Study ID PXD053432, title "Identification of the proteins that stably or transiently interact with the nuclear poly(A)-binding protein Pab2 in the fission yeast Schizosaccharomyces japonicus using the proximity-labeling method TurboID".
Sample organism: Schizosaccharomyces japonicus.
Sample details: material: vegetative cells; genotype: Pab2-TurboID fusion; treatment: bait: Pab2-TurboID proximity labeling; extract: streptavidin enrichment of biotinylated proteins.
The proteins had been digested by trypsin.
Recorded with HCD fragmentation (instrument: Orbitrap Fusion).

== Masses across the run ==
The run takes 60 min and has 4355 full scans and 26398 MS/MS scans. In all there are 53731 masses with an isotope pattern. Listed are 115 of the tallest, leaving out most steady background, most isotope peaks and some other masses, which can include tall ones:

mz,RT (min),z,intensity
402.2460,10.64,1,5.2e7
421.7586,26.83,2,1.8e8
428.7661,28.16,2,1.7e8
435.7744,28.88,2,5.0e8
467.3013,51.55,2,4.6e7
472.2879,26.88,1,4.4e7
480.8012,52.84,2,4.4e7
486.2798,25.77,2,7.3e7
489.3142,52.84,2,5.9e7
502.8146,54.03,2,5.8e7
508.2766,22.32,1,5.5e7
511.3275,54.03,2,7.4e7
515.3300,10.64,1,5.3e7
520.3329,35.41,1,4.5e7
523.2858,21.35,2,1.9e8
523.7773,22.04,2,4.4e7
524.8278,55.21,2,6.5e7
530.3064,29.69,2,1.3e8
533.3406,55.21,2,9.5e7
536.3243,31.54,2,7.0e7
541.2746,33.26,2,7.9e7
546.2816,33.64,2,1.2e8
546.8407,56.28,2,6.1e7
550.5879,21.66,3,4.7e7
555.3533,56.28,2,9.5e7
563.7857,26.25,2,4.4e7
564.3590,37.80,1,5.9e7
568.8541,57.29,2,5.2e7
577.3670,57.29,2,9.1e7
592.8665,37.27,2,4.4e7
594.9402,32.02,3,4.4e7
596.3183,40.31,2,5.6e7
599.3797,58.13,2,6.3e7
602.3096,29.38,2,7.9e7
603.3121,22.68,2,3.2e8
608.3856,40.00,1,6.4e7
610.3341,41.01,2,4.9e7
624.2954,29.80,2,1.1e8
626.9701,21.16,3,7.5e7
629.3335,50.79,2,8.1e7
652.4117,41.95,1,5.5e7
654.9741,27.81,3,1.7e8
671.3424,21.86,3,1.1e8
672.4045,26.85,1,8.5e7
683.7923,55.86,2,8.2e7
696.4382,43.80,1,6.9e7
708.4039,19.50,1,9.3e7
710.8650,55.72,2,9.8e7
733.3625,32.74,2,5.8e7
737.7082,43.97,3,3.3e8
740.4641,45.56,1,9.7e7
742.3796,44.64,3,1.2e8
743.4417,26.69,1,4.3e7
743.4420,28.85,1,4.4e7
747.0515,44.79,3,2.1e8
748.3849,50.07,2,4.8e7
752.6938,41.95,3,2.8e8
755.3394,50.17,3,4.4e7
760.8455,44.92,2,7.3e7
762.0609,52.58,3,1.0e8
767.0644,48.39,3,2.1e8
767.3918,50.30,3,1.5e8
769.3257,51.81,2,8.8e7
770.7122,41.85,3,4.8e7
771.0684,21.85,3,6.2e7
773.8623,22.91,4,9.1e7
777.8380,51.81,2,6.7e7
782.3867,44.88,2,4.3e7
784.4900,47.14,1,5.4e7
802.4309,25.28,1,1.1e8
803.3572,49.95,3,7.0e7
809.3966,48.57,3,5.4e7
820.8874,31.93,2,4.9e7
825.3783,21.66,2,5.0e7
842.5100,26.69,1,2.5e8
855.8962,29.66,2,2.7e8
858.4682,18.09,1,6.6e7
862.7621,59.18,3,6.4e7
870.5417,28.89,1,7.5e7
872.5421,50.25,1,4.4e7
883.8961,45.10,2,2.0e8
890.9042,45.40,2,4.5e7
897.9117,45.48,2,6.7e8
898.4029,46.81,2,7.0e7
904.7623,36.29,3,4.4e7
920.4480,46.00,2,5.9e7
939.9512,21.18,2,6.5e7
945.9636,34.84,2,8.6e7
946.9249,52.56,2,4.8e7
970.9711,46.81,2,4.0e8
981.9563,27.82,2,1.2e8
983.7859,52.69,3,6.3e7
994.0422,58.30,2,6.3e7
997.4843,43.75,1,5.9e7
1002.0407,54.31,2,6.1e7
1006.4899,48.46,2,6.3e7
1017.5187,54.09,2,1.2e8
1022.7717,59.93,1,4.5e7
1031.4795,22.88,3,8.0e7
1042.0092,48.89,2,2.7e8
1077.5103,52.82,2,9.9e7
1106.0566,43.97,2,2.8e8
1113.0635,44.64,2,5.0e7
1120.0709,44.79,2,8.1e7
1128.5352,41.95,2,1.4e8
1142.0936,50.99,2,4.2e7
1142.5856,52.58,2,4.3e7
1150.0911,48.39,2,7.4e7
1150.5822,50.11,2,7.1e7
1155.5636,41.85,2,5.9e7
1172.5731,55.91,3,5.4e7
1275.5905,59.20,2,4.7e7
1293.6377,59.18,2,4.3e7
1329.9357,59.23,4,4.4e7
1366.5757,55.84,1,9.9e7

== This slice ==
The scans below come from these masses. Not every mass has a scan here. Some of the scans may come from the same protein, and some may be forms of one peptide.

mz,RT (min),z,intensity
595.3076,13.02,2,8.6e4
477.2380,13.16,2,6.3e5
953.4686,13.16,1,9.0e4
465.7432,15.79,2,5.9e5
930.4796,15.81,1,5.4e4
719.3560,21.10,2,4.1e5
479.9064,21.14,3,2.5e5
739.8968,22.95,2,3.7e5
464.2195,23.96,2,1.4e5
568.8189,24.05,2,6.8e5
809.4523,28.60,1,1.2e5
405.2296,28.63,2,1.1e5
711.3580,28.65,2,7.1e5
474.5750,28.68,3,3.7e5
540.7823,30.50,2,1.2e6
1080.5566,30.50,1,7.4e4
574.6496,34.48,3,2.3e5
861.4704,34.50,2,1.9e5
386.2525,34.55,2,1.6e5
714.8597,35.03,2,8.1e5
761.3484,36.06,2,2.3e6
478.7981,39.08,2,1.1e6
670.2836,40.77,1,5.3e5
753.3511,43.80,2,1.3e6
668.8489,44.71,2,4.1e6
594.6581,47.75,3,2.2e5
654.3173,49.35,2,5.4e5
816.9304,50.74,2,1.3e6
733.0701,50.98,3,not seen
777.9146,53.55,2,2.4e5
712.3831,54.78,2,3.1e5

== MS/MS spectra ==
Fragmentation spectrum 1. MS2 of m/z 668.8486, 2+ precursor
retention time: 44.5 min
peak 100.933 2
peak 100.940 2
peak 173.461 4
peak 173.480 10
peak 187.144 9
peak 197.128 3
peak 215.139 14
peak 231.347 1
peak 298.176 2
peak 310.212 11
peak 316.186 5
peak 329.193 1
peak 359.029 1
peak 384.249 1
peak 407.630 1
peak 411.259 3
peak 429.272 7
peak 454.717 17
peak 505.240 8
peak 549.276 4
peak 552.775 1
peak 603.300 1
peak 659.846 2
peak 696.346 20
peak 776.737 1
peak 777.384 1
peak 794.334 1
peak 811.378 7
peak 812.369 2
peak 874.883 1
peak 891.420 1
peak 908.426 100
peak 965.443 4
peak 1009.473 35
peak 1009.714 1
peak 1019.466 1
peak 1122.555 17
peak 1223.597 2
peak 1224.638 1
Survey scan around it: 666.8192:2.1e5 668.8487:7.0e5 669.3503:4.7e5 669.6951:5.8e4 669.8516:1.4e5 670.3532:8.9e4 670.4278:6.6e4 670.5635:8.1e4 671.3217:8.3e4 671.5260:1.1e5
Peak annotations:
| m/z | ion |
|---|---|
| 187.144 | a2 |
| 197.128 | b2-H2O |
| 215.139 | b2 |
| 298.176 | int(TIT-H2O) |
| 310.212 | b3-H2O |
| 316.186 | int(TIT) |
| 329.193 | y3 |
| 411.259 | b4-H2O |
| 429.272 | b4 |
| 454.717 | y8++ |
| 505.240 | y9++ |
| 549.276 | y5 |
| 552.775 | y10-H2O++ |
| 603.300 | y11-H2O++ |
| 659.846 | p-H2O++ |
| 696.346 | y6 |
| 811.378 | y7 |
| 908.426 | y8 |
| 1009.473 | y9 |
| 1122.555 | y10 |
| 1223.597 | y11 |
Possible identities:
- LTITPDFGYGPR: 99%

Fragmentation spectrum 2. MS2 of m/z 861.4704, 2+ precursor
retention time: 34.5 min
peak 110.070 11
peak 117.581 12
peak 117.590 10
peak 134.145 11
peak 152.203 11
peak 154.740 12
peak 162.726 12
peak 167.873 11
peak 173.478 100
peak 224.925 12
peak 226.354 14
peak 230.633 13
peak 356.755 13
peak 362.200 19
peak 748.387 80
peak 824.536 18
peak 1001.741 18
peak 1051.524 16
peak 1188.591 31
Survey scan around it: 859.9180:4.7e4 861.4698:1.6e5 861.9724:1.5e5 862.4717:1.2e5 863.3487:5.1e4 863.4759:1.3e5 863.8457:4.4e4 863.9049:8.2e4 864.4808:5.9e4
Peak annotations:
| m/z | ion |
|---|---|
| 110.070 | immonium H |
| 362.200 | y3 |
| 748.387 | y13++ |
| 1051.524 | y9 |
| 1188.591 | y10 |
Possible identities:
- LIHGLHAVYNEINTK: 90%

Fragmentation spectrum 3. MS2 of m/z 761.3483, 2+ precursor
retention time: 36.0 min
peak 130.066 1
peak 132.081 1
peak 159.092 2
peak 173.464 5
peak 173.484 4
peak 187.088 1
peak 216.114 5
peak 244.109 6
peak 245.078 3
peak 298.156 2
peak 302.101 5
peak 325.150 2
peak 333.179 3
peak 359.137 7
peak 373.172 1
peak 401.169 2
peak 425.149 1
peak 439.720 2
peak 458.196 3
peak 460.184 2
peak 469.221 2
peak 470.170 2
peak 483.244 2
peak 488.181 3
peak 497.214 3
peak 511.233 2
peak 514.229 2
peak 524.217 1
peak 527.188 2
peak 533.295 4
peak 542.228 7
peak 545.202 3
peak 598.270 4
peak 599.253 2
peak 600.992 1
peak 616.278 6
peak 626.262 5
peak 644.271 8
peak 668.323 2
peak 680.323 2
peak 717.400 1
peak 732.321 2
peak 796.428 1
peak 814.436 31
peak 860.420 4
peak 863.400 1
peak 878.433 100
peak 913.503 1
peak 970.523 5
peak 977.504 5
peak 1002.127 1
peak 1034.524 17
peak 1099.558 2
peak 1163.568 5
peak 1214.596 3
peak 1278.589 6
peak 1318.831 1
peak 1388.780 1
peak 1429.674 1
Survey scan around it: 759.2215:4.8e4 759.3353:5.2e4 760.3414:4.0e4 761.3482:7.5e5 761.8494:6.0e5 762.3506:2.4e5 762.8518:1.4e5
Peak annotations:
| m/z | ion |
|---|---|
| 159.092 | immonium W |
| 216.114 | a2 |
| 244.109 | b2 |
| 245.078 | int(DE) |
| 302.101 | int(DEG) |
| 333.179 | y3 |
| 359.137 | b3 |
| 401.169 | int(DEGV) |
| 439.720 | y8++ |
| 460.184 | a4 |
| 470.170 | b4-H2O |
| 488.181 | b4 |
| 527.188 | b5-H2O |
| 533.295 | y5 |
| 545.202 | b5 |
| 616.278 | a6 |
| 626.262 | b6-H2O |
| 644.271 | b6 |
| 814.436 | y8-CH4SO |
| 860.420 | y8-H2O |
| 878.433 | y8 |
| 913.503 | y9-CH4SO |
| 970.523 | y10-CH4SO |
| 977.504 | y9 |
| 1034.524 | y10 |
| 1163.568 | y11 |
| 1214.596 | y12-CH4SO |
| 1278.589 | y12 |
Possible identities:
- GWDEGVPTM[+15.9949]SLGEK: 99%

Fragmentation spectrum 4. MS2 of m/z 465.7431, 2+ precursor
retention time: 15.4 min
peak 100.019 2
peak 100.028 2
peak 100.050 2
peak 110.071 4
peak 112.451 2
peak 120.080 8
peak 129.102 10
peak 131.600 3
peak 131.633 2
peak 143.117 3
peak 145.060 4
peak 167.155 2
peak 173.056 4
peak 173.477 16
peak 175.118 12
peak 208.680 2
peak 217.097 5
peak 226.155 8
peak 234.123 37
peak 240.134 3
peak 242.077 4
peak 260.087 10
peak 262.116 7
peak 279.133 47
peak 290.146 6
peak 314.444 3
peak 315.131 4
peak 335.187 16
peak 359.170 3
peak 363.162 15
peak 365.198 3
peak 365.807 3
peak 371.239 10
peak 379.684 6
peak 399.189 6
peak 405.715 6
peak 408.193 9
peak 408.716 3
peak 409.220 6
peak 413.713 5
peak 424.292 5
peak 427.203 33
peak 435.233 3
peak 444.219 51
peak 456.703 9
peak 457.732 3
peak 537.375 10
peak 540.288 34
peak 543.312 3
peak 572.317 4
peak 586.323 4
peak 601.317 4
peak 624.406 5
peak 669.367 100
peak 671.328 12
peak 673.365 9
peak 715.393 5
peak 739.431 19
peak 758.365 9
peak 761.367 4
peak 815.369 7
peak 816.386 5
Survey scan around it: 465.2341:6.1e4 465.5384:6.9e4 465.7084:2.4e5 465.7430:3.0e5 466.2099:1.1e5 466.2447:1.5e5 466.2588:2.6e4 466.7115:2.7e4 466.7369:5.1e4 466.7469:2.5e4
Peak annotations:
| m/z | ion |
|---|---|
| 120.080 | immonium F |
| 175.118 | y1 |
| 234.123 | a2 |
| 262.116 | b2 |
| 290.146 | y2 |
| 335.187 | y6++ |
| 359.170 | b3 |
| 408.716 | y7++ |
| 444.219 | y4 |
| 572.317 | y5 |
| 669.367 | y6 |
Possible identities:
- NFPKPGDR: 99%

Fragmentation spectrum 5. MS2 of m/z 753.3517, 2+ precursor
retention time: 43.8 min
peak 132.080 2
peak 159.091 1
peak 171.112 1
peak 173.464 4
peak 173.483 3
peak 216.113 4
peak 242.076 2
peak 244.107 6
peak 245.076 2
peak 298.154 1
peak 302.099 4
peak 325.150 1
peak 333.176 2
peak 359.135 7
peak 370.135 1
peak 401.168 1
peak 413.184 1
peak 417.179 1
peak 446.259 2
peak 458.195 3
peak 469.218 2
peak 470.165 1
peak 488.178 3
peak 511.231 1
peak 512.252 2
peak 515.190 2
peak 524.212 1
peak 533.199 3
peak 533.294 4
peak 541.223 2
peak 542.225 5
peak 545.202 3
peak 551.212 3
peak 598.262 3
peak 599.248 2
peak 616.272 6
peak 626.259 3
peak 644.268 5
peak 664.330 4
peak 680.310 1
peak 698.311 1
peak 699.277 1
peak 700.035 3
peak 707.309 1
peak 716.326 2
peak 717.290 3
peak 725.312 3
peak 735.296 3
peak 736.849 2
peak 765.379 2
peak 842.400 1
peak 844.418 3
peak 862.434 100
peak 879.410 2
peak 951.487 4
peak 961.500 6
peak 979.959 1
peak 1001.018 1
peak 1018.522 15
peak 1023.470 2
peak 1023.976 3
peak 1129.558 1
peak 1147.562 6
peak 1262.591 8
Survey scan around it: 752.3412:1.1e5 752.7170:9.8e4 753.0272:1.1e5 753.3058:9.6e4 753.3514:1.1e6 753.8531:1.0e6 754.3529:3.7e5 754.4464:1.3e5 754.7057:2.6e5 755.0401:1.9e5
Relative to scan 3, this peptide measures about 15.99 Da lighter. The peaks in common include scan 3's b2, b3, b4, b5, b6, y3 and y5. Moved by the same mass: that scan's y8 to 862.434, y9 to 961.500, y10 to 1018.522, y11 to 1147.562, y12 to 1262.591.
Peak annotations:
| m/z | ion |
|---|---|
| 159.091 | immonium W |
| 171.112 | int(LG) |
| 216.113 | a2 |
| 244.107 | b2 |
| 245.076 | int(DE) |
| 302.099 | int(DEG) |
| 333.176 | y3 |
| 359.135 | b3 |
| 401.168 | int(DEGV) |
| 417.179 | int(PTMS) |
| 446.259 | y4 |
| 470.165 | b4-H2O |
| 488.178 | b4 |
| 533.294 | y5 |
| 545.202 | b5 |
| 616.272 | a6 |
| 626.259 | b6-H2O |
| 644.268 | b6 |
| 664.330 | y6 |
| 716.326 | y13-NH3++ |
| 765.379 | y7 |
| 844.418 | y8-H2O |
| 862.434 | y8 |
| 961.500 | y9 |
| 1018.522 | y10 |
| 1129.558 | y11-H2O |
| 1147.562 | y11 |
| 1262.591 | y12 |
Possible identities:
- GWDEGVPTMSLGEK: 99%

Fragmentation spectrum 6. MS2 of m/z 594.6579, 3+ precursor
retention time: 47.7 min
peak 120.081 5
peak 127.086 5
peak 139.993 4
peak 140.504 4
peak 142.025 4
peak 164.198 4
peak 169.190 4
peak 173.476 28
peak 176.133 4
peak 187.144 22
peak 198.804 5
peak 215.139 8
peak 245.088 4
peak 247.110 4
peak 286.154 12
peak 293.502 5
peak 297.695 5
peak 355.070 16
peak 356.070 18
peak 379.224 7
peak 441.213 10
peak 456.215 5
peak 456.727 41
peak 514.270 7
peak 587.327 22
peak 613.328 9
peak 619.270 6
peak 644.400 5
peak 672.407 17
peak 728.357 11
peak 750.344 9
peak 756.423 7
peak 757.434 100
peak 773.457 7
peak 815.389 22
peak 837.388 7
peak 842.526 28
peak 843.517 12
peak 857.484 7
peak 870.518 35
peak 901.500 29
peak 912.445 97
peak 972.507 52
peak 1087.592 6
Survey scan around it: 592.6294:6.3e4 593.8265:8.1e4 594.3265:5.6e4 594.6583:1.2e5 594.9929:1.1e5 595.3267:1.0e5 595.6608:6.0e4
Peak annotations:
| m/z | ion |
|---|---|
| 120.081 | immonium F |
| 379.224 | b7++ |
| 456.727 | y8++ |
| 514.270 | y4 |
| 587.327 | b5 |
| 613.328 | y5 |
| 619.270 | int(PSDVGY) |
| 728.357 | y6 |
| 757.434 | b7 |
| 815.389 | y7 |
| 842.526 | a8 |
| 870.518 | b8 |
| 912.445 | y8 |
Possible identities:
- ARPVYIGIPSDVGYFK: 90%

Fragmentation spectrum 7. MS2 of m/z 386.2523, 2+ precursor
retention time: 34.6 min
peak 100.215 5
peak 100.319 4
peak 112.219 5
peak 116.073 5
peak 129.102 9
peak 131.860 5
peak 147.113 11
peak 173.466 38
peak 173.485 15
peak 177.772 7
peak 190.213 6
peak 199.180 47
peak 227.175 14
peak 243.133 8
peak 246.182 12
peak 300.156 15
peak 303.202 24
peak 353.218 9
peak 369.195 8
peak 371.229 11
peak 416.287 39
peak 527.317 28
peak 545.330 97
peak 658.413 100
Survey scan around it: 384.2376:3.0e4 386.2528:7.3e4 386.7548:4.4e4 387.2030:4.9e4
Peak annotations:
| m/z | ion |
|---|---|
| 129.102 | y1-H2O |
| 147.113 | y1 |
| 199.180 | a2 |
| 227.175 | b2 |
| 243.133 | int(LE) |
| 246.182 | y2 |
| 300.156 | int(ELG) |
| 303.202 | y3 |
| 416.287 | y4 |
| 527.317 | y5-H2O |
| 545.330 | y5 |
| 658.413 | y6 |
Possible identities:
- LLELGVK: 99%

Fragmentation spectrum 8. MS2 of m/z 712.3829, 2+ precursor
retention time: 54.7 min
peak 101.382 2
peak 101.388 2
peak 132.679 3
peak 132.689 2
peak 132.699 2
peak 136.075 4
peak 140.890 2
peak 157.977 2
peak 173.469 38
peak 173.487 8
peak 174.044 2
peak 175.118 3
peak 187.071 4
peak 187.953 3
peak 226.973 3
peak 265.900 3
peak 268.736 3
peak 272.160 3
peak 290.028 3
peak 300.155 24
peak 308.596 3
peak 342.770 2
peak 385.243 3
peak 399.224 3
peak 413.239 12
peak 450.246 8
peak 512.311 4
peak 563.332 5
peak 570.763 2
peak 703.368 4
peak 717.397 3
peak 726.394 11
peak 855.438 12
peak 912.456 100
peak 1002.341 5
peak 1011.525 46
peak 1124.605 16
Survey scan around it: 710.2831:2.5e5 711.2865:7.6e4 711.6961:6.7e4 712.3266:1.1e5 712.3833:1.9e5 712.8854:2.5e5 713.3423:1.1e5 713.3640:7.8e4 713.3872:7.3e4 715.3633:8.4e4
Peak annotations:
| m/z | ion |
|---|---|
| 136.075 | immonium Y |
| 175.118 | y1 |
| 187.071 | b2 |
| 272.160 | a3 |
| 300.155 | b3 |
| 385.243 | a4 |
| 399.224 | int(LVGE) |
| 413.239 | b4 |
| 450.246 | y3 |
| 512.311 | b5 |
| 563.332 | y4 |
| 703.368 | p-H2O++ |
| 726.394 | y5 |
| 855.438 | y6 |
| 912.456 | y7 |
| 1011.525 | y8 |
| 1124.605 | y9 |
Possible identities:
- GEILVGEYLFQR: 99%

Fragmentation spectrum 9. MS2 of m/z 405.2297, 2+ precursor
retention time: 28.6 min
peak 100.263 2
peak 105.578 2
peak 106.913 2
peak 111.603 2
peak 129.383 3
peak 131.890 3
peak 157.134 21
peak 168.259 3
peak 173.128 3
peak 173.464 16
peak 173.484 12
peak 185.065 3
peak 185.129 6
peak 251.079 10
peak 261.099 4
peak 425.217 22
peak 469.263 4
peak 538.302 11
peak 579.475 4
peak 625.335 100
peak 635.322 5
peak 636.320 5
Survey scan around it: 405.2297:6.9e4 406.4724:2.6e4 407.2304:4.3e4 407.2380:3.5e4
Peak annotations:
| m/z | ion |
|---|---|
| 157.134 | a2 |
| 185.129 | b2 |
| 425.217 | y3 |
| 538.302 | y4 |
| 625.335 | y5 |
Possible identities:
- ALSISYR: 85%

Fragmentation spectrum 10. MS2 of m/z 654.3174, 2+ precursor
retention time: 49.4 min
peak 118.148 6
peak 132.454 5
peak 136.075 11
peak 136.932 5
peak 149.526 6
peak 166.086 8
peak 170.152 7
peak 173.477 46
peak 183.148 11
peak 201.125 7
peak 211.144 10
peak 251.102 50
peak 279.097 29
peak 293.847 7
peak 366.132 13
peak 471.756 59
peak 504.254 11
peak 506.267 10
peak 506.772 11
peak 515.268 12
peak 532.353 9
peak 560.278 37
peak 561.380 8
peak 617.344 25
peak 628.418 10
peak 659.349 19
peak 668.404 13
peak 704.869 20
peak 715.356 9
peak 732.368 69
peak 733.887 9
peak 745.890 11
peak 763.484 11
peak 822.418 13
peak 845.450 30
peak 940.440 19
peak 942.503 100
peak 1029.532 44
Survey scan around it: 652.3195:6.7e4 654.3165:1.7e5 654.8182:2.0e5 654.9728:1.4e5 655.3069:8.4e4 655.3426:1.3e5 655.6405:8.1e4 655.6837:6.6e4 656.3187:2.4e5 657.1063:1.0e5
Peak annotations:
| m/z | ion |
|---|---|
| 136.075 | immonium Y |
| 183.148 | int(PI-CO) |
| 211.144 | int(PI) |
| 251.102 | a2 |
| 279.097 | b2 |
| 366.132 | b3 |
| 471.756 | y8++ |
| 504.254 | y4 |
| 506.267 | y9-H2O++ |
| 506.772 | y9-H2O++ 13C |
| 515.268 | y9++ |
| 617.344 | y5 |
| 732.368 | y6 |
| 845.450 | y7 |
| 942.503 | y8 |
| 1029.532 | y9 |
Possible identities:
- DYSPIDLGNWK: 99%

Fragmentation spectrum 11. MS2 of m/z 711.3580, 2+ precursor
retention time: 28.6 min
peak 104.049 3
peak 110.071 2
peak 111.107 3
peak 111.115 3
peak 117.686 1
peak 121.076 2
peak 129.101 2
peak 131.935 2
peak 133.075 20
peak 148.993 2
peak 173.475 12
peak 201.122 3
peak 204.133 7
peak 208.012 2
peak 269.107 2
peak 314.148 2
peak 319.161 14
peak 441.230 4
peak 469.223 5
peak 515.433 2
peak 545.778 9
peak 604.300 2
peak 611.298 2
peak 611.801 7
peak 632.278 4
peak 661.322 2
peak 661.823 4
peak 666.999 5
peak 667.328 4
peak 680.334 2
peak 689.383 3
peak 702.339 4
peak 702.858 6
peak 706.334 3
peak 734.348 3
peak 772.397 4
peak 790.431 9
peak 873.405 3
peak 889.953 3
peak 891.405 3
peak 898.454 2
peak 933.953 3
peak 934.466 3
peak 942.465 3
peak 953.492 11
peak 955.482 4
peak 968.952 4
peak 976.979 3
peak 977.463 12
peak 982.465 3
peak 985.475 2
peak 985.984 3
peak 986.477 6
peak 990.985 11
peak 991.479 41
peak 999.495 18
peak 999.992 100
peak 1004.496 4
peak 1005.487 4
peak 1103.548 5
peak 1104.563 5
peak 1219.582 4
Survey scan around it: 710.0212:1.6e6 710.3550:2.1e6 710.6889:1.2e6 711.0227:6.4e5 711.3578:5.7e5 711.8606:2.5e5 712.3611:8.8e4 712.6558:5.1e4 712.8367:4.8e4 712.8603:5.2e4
Peak annotations:
| m/z | ion |
|---|---|
| 110.071 | immonium H |
| 129.101 | y1-H2O |
| 201.122 | b2 |
| 204.133 | y2 |
| 314.148 | b3-H2O |
| 319.161 | y3 |
| 441.230 | a4 |
| 469.223 | b4 |
| 545.778 | y10++ |
| 611.298 | y11++ |
| 632.278 | b5 |
| 661.823 | y12++ |
| 689.383 | y7 |
| 790.431 | y8 |
| 891.405 | b8 |
| 953.492 | y9 |
| 986.477 | b9-H2O |
| 1004.496 | b9 |
| 1103.548 | b10 |
Possible identities:
- VTMHYTGTLVN[+0.9840]GK: 99%

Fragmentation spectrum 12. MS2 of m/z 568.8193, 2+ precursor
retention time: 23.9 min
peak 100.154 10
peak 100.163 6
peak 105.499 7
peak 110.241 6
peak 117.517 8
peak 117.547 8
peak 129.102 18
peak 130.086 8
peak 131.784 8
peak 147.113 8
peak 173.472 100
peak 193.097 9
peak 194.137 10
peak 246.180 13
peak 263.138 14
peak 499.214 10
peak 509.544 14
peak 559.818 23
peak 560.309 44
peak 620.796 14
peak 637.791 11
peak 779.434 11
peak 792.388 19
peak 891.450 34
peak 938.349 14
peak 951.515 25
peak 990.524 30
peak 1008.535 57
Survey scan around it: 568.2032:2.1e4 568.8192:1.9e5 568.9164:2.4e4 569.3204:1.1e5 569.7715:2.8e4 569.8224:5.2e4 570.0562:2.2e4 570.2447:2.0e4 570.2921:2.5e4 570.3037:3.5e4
Peak annotations:
| m/z | ion |
|---|---|
| 129.102 | y1-H2O |
| 130.086 | y1-NH3 |
| 147.113 | y1 |
| 246.180 | y2 |
| 559.818 | p-H2O++ |
| 560.309 | p-NH3++ |
| 779.434 | y7 |
| 792.388 | b8 |
| 891.450 | b9 |
| 951.515 | y9 |
| 990.524 | b10 |
| 1008.535 | y10 |
Possible identities:
- KGTAAFSEVVK: 99%

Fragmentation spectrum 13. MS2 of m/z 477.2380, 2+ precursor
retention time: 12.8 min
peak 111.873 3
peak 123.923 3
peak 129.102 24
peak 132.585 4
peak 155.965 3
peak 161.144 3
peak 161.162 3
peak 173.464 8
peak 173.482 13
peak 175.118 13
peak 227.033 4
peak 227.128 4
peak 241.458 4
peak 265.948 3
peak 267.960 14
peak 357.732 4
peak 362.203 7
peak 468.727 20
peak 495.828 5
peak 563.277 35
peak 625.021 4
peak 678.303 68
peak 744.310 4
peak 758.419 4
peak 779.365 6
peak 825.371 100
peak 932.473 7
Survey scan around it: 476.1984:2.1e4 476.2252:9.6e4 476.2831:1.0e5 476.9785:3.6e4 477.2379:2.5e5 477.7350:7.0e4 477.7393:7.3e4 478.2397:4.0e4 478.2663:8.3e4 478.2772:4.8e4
Peak annotations:
| m/z | ion |
|---|---|
| 175.118 | y1 |
| 468.727 | p-NH3++ |
| 563.277 | y5 |
| 678.303 | y6 |
| 825.371 | y7 |
Possible identities:
- KFDSSVDR: 99%

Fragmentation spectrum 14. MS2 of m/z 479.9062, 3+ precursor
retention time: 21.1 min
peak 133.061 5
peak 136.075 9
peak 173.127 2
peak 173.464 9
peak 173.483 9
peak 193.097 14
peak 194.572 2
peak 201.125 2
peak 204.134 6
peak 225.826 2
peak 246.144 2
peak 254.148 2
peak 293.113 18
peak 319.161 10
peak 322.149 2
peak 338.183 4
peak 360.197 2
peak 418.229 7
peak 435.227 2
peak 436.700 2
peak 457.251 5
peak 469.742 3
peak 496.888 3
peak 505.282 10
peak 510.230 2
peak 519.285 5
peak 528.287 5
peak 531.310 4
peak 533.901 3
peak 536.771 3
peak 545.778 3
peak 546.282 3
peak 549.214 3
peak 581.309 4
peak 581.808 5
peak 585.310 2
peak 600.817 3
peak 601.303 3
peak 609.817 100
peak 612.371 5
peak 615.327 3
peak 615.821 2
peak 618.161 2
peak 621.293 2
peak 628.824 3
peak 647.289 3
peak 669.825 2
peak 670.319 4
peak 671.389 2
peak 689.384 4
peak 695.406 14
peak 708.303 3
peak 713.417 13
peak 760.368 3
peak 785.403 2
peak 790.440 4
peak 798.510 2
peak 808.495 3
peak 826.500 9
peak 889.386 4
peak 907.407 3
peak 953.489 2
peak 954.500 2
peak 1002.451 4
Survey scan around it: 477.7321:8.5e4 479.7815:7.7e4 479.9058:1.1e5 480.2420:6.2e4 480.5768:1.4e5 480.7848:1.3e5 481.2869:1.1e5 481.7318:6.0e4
Compared with scan 11, the neutral mass is about 16.00 Da heavier. Recurring here: that scan's b2, y2, y3, y7, y8, y9 and y10++. Shifted by that mass, divided by the ion's charge: scan 11's b8 to 907.407, y12++ to 669.825.
Peak annotations:
| m/z | ion |
|---|---|
| 136.075 | immonium Y |
| 173.127 | a2 |
| 201.125 | b2 |
| 204.134 | y2 |
| 319.161 | y3 |
| 418.229 | y4 |
| 531.310 | y5 |
| 536.771 | y10-H2O++ |
| 545.778 | y10++ |
| 546.282 | y10++ 13C |
| 615.327 | y6-NH3 |
| 669.825 | y12++ |
| 689.384 | y7 |
| 790.440 | y8 |
| 889.386 | b8-H2O |
| 907.407 | b8 |
| 953.489 | y9 |
| 954.500 | y9 13C |
Possible identities:
- VTM[+15.9949]HYTGTLVN[+0.9840]GK: 99%

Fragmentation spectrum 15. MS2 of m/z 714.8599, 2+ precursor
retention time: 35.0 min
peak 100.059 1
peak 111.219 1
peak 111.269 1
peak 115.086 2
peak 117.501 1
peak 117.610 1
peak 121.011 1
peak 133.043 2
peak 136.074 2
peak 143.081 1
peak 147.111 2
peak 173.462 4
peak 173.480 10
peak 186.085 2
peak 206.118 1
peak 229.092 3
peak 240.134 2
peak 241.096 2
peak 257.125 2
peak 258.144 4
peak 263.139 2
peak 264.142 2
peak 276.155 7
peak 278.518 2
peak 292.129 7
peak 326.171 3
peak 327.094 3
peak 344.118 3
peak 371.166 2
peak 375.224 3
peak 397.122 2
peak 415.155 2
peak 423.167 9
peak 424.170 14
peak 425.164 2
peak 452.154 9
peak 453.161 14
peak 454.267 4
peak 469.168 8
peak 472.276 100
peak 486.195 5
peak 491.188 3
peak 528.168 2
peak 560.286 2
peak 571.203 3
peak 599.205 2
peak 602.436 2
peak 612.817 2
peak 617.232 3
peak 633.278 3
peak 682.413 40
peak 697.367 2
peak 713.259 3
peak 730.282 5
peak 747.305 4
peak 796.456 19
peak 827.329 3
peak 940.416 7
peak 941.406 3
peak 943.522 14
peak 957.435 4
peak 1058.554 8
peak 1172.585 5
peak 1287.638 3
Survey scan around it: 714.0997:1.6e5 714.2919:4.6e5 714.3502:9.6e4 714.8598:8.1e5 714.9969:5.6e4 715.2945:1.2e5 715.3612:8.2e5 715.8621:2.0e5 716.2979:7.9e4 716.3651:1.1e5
Peak annotations:
| m/z | ion |
|---|---|
| 115.086 | a2 |
| 143.081 | b2 |
| 147.111 | y1 |
| 186.085 | int(AN) |
| 229.092 | int(NN) |
| 257.125 | b3 |
| 258.144 | y2-H2O |
| 276.155 | y2 |
| 326.171 | int(PVE) |
| 344.118 | int(NND) |
| 371.166 | b4 |
| 375.224 | y3 |
| 415.155 | int(ANND) |
| 454.267 | y4-H2O |
| 469.168 | b5-NH3 |
| 472.276 | y4 |
| 486.195 | b5 |
| 491.188 | int(NNDF) |
| 682.413 | y6 |
| 730.282 | b7-NH3 |
| 747.305 | b7 |
| 796.456 | y7 |
| 827.329 | b8-NH3 |
| 940.416 | b9-NH3 |
| 943.522 | y8 |
| 957.435 | b9 |
| 1058.554 | y9 |
| 1172.585 | y10 |
Possible identities:
- AANNDFNPIPVEK: 99%

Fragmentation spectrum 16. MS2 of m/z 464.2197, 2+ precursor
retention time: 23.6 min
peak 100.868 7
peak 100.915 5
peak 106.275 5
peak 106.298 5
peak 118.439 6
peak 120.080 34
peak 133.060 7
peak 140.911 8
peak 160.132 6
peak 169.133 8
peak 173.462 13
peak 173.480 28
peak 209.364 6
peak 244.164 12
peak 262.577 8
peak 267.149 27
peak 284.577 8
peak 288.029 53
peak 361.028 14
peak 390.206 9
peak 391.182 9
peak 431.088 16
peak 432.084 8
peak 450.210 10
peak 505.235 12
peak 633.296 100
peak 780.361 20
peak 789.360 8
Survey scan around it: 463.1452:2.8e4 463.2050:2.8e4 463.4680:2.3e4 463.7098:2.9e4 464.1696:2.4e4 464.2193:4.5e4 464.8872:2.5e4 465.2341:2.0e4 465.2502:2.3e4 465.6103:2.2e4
Peak annotations:
| m/z | ion |
|---|---|
| 120.080 | immonium F |
| 267.149 | a2 |
| 390.206 | y3 |
| 505.235 | y4 |
| 633.296 | y6 |
| 780.361 | y7 |
Possible identities:
- FFGADQSR: 98%

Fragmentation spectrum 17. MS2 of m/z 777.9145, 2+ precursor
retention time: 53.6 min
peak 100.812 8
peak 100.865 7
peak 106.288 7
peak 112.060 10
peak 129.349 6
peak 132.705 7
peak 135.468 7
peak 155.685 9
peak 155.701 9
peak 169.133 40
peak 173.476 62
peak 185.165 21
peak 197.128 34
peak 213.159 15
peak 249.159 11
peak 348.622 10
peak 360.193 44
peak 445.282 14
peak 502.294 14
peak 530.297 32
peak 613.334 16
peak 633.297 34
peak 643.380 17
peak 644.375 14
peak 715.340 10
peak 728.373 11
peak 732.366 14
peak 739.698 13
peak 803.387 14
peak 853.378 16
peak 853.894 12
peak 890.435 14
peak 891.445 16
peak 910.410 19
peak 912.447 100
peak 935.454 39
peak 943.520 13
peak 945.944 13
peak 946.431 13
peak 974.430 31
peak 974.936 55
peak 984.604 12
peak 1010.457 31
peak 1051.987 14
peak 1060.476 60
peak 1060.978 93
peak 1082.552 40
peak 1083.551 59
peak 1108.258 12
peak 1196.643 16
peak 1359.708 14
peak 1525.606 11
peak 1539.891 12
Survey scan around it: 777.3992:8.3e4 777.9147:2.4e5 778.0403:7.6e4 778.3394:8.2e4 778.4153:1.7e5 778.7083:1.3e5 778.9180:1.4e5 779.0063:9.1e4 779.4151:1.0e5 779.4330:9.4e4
Compared with scan 6, the neutral mass is about 227.14 Da lighter. Shared peaks include scan 6's y5 and y8. Shifted by that mass: that scan's b5 to 360.193 (b3 here), b7 to 530.297 (b5 here), b8 to 643.380 (b6 here).
Peak annotations:
| m/z | ion |
|---|---|
| 169.133 | a2 |
| 197.128 | b2 |
| 360.193 | b3 |
| 530.297 | b5 |
| 613.334 | y5 |
| 643.380 | b6 |
| 912.447 | y8 |
| 1082.552 | y10 |
Possible identities:
- PVYIGIPSDVGYFK: 99%

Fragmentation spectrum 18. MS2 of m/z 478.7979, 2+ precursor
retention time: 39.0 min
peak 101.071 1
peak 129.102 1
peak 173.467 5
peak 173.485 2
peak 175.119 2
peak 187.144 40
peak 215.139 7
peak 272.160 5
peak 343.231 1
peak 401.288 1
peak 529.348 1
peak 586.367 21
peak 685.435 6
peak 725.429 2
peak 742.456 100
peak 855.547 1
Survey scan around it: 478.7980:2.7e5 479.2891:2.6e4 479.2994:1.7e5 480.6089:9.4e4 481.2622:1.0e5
Peak annotations:
| m/z | ion |
|---|---|
| 101.071 | immonium Q |
| 175.119 | y1 |
| 187.144 | a2 |
| 215.139 | b2 |
| 272.160 | b3 |
| 401.288 | y3 |
| 529.348 | y4 |
| 586.367 | y5 |
| 685.435 | y6 |
| 725.429 | y7-NH3 |
| 742.456 | y7 |
| 855.547 | y8 |
Possible identities:
- TIGVGQLIR: 99%

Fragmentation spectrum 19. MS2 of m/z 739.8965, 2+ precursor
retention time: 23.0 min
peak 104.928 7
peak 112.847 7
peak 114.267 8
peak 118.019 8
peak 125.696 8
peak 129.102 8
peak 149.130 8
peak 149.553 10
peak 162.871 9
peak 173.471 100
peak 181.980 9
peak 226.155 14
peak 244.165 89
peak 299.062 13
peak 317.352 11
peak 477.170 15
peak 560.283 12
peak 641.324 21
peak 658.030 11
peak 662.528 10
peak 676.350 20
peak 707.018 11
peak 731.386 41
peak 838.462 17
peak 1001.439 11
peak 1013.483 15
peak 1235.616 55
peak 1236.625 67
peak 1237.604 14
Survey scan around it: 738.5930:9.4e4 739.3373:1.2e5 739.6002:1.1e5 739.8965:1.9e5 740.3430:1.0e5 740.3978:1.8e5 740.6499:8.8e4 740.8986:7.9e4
Peak annotations:
| m/z | ion |
|---|---|
| 129.102 | y1-H2O |
| 226.155 | b2 |
| 244.165 | y2 |
| 641.324 | y6 |
| 731.386 | p-NH3++ |
| 838.462 | b7 |
| 1235.616 | b11 |
| 1236.625 | b11 13C |
Possible identities:
- KPLQLEEPANDPK: 90%

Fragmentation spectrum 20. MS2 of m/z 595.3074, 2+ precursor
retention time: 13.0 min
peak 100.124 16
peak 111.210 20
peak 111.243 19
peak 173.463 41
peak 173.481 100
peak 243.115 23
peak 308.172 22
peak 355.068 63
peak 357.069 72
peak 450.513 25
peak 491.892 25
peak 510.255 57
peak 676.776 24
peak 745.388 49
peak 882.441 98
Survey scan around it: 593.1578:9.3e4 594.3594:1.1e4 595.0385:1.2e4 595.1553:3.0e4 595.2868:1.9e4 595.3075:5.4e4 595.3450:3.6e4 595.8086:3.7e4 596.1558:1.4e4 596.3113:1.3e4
Peak annotations:
| m/z | ion |
|---|---|
| 308.172 | b3 |
| 510.255 | y9++ |
| 745.388 | y7 |
| 882.441 | y8 |
Possible identities:
- AVHHEDAVGVR: 90%

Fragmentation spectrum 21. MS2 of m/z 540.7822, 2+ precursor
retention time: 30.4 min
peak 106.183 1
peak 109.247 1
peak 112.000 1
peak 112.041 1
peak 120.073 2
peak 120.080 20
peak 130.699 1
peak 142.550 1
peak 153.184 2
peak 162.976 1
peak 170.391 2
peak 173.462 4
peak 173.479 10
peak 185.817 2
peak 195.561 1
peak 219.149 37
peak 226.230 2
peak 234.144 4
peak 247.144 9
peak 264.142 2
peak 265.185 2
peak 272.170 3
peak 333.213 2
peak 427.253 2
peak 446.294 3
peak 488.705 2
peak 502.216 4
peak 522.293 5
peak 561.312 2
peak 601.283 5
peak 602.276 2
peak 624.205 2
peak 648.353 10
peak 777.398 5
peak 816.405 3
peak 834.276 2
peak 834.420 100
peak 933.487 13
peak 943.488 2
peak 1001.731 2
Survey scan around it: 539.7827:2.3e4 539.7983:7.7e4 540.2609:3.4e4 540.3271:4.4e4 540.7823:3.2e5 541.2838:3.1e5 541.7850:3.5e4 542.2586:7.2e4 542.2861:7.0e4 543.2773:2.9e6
Peak annotations:
| m/z | ion |
|---|---|
| 120.080 | immonium F |
| 219.149 | a2 |
| 234.144 | y2 |
| 247.144 | b2 |
| 333.213 | y3 |
| 446.294 | y4 |
| 648.353 | y6 |
| 777.398 | y7 |
| 816.405 | y8-H2O |
| 834.420 | y8 |
| 933.487 | y9 |
Possible identities:
- FVGESDLVSK: 99%

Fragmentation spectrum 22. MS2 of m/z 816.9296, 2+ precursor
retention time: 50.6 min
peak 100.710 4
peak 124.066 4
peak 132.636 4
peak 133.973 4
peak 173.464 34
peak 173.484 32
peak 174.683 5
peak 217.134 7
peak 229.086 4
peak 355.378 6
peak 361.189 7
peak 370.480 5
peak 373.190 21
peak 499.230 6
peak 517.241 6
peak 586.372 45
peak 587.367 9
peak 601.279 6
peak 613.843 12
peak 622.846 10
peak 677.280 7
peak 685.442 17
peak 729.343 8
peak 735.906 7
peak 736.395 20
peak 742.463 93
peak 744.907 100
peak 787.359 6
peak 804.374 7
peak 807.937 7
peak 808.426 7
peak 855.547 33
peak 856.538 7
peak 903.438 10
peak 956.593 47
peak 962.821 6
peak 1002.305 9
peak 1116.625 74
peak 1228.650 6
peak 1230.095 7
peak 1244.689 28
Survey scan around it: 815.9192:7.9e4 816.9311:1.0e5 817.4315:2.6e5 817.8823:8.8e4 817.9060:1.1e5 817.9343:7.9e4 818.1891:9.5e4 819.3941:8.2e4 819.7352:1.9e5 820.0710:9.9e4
Against scan 18, the neutral mass is about 676.26 Da heavier. The peaks in common include scan 18's y5, y6, y7 and y8.
Peak annotations:
| m/z | ion |
|---|---|
| 373.190 | int(PFQ) |
| 499.230 | b5-H2O |
| 517.241 | b5 |
| 586.372 | y5 |
| 613.843 | y11-H2O++ |
| 622.846 | y11++ |
| 677.280 | b6 |
| 685.442 | y6 |
| 735.906 | y13-H2O++ |
| 736.395 | y13-NH3++ |
| 742.463 | y7 |
| 744.907 | y13++ |
| 807.937 | p-H2O++ |
| 808.426 | p-NH3++ |
| 855.547 | y8 |
| 956.593 | y9 |
| 1116.625 | y10 |
| 1244.689 | y11 |
Possible identities:
- GSPFQC[+57.0215]TIGVGQLIR: 99%

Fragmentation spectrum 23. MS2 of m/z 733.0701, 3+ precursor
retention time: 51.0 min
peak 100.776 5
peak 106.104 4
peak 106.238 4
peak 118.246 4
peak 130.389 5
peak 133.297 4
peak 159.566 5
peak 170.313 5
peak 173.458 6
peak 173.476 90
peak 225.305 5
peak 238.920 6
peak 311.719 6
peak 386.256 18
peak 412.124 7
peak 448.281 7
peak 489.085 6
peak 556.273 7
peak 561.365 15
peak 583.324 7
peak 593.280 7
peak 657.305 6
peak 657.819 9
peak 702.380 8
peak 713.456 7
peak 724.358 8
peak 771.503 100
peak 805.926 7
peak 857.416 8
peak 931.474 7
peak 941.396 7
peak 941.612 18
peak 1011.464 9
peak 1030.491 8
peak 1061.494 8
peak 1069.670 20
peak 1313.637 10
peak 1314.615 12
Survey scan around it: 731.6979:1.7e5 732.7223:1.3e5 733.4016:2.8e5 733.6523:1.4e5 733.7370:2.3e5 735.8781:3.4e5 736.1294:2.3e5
Peak annotations:
| m/z | ion |
|---|---|
| 386.256 | y7++ |
| 448.281 | y4 |
| 561.365 | y5 |
| 593.280 | b12++ |
| 771.503 | y7 |
| 941.612 | y9 |
| 1011.464 | b10-H2O |
| 1069.670 | y11 |
| 1313.637 | b14 |
Possible identities:
- SGALLM[+15.9949]HESSVGAGLPIISTLK: 90%

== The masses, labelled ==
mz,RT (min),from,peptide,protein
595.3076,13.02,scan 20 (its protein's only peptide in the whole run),AVHHEDAVGVR,PSP1 family protein (B6K7H4) (rests on one peptide)
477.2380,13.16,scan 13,KFDSSVDR,fkh1
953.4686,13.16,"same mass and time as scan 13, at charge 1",KFDSSVDR,fkh1
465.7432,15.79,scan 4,NFPKPGDR,fkh1
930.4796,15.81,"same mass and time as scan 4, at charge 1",NFPKPGDR,fkh1
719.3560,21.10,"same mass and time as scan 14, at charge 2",VTM[+15.9949]HYTGTLVN[+0.9840]GK,fkh1
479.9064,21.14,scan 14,VTM[+15.9949]HYTGTLVN[+0.9840]GK,fkh1
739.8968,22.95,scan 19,KPLQLEEPANDPK,pdc202
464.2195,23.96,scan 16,FFGADQSR,pdc202
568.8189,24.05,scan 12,KGTAAFSEVVK,hom6
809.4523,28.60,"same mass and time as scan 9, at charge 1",ALSISYR,pdc202
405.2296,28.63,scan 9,ALSISYR,pdc202
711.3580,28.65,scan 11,VTMHYTGTLVN[+0.9840]GK,fkh1
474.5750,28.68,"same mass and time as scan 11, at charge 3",VTMHYTGTLVN[+0.9840]GK,fkh1
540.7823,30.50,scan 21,FVGESDLVSK,hom6
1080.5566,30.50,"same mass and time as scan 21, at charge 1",FVGESDLVSK,hom6
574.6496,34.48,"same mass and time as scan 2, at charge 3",LIHGLHAVYNEINTK,pdc202
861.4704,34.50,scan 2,LIHGLHAVYNEINTK,pdc202
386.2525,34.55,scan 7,LLELGVK,pdc202
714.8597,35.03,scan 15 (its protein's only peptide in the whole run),AANNDFNPIPVEK,dnt1 (rests on one peptide)
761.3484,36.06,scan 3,GWDEGVPTM[+15.9949]SLGEK,fkh1
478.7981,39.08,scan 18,TIGVGQLIR,fkh1
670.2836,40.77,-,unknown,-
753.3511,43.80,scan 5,GWDEGVPTMSLGEK,fkh1
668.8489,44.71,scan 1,LTITPDFGYGPR,fkh1
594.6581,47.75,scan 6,ARPVYIGIPSDVGYFK,pdc202
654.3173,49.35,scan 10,DYSPIDLGNWK,hom6
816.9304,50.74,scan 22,GSPFQC[+57.0215]TIGVGQLIR,fkh1
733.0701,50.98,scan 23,SGALLM[+15.9949]HESSVGAGLPIISTLK,hom6
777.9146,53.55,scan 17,PVYIGIPSDVGYFK,pdc202
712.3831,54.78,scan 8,GEILVGEYLFQR,pdc202

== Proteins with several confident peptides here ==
- Scans 1, 3, 4, 5, 11, 13, 14, 18 and 22: 7 peptides of peptidylprolyl isomerase (fkh1, B6K626). These scans cover residues 15-72 and 75-86 of its 112 residues.
- Scans 2, 6, 7, 8, 9, 16, 17 and 19: 8 peptides of Pyruvate decarboxylase (pdc202, B6K2U3). These scans cover residues 5-23, 157-163, 165-180, 188-200, 487-501 and 510-517 of its 571 residues.
- Scans 10, 12, 21 and 23: 4 peptides of Homoserine dehydrogenase (hom6, B6K3G8). These scans cover residues 132-142, 218-239, 272-282 and 370-379 of its 452 residues.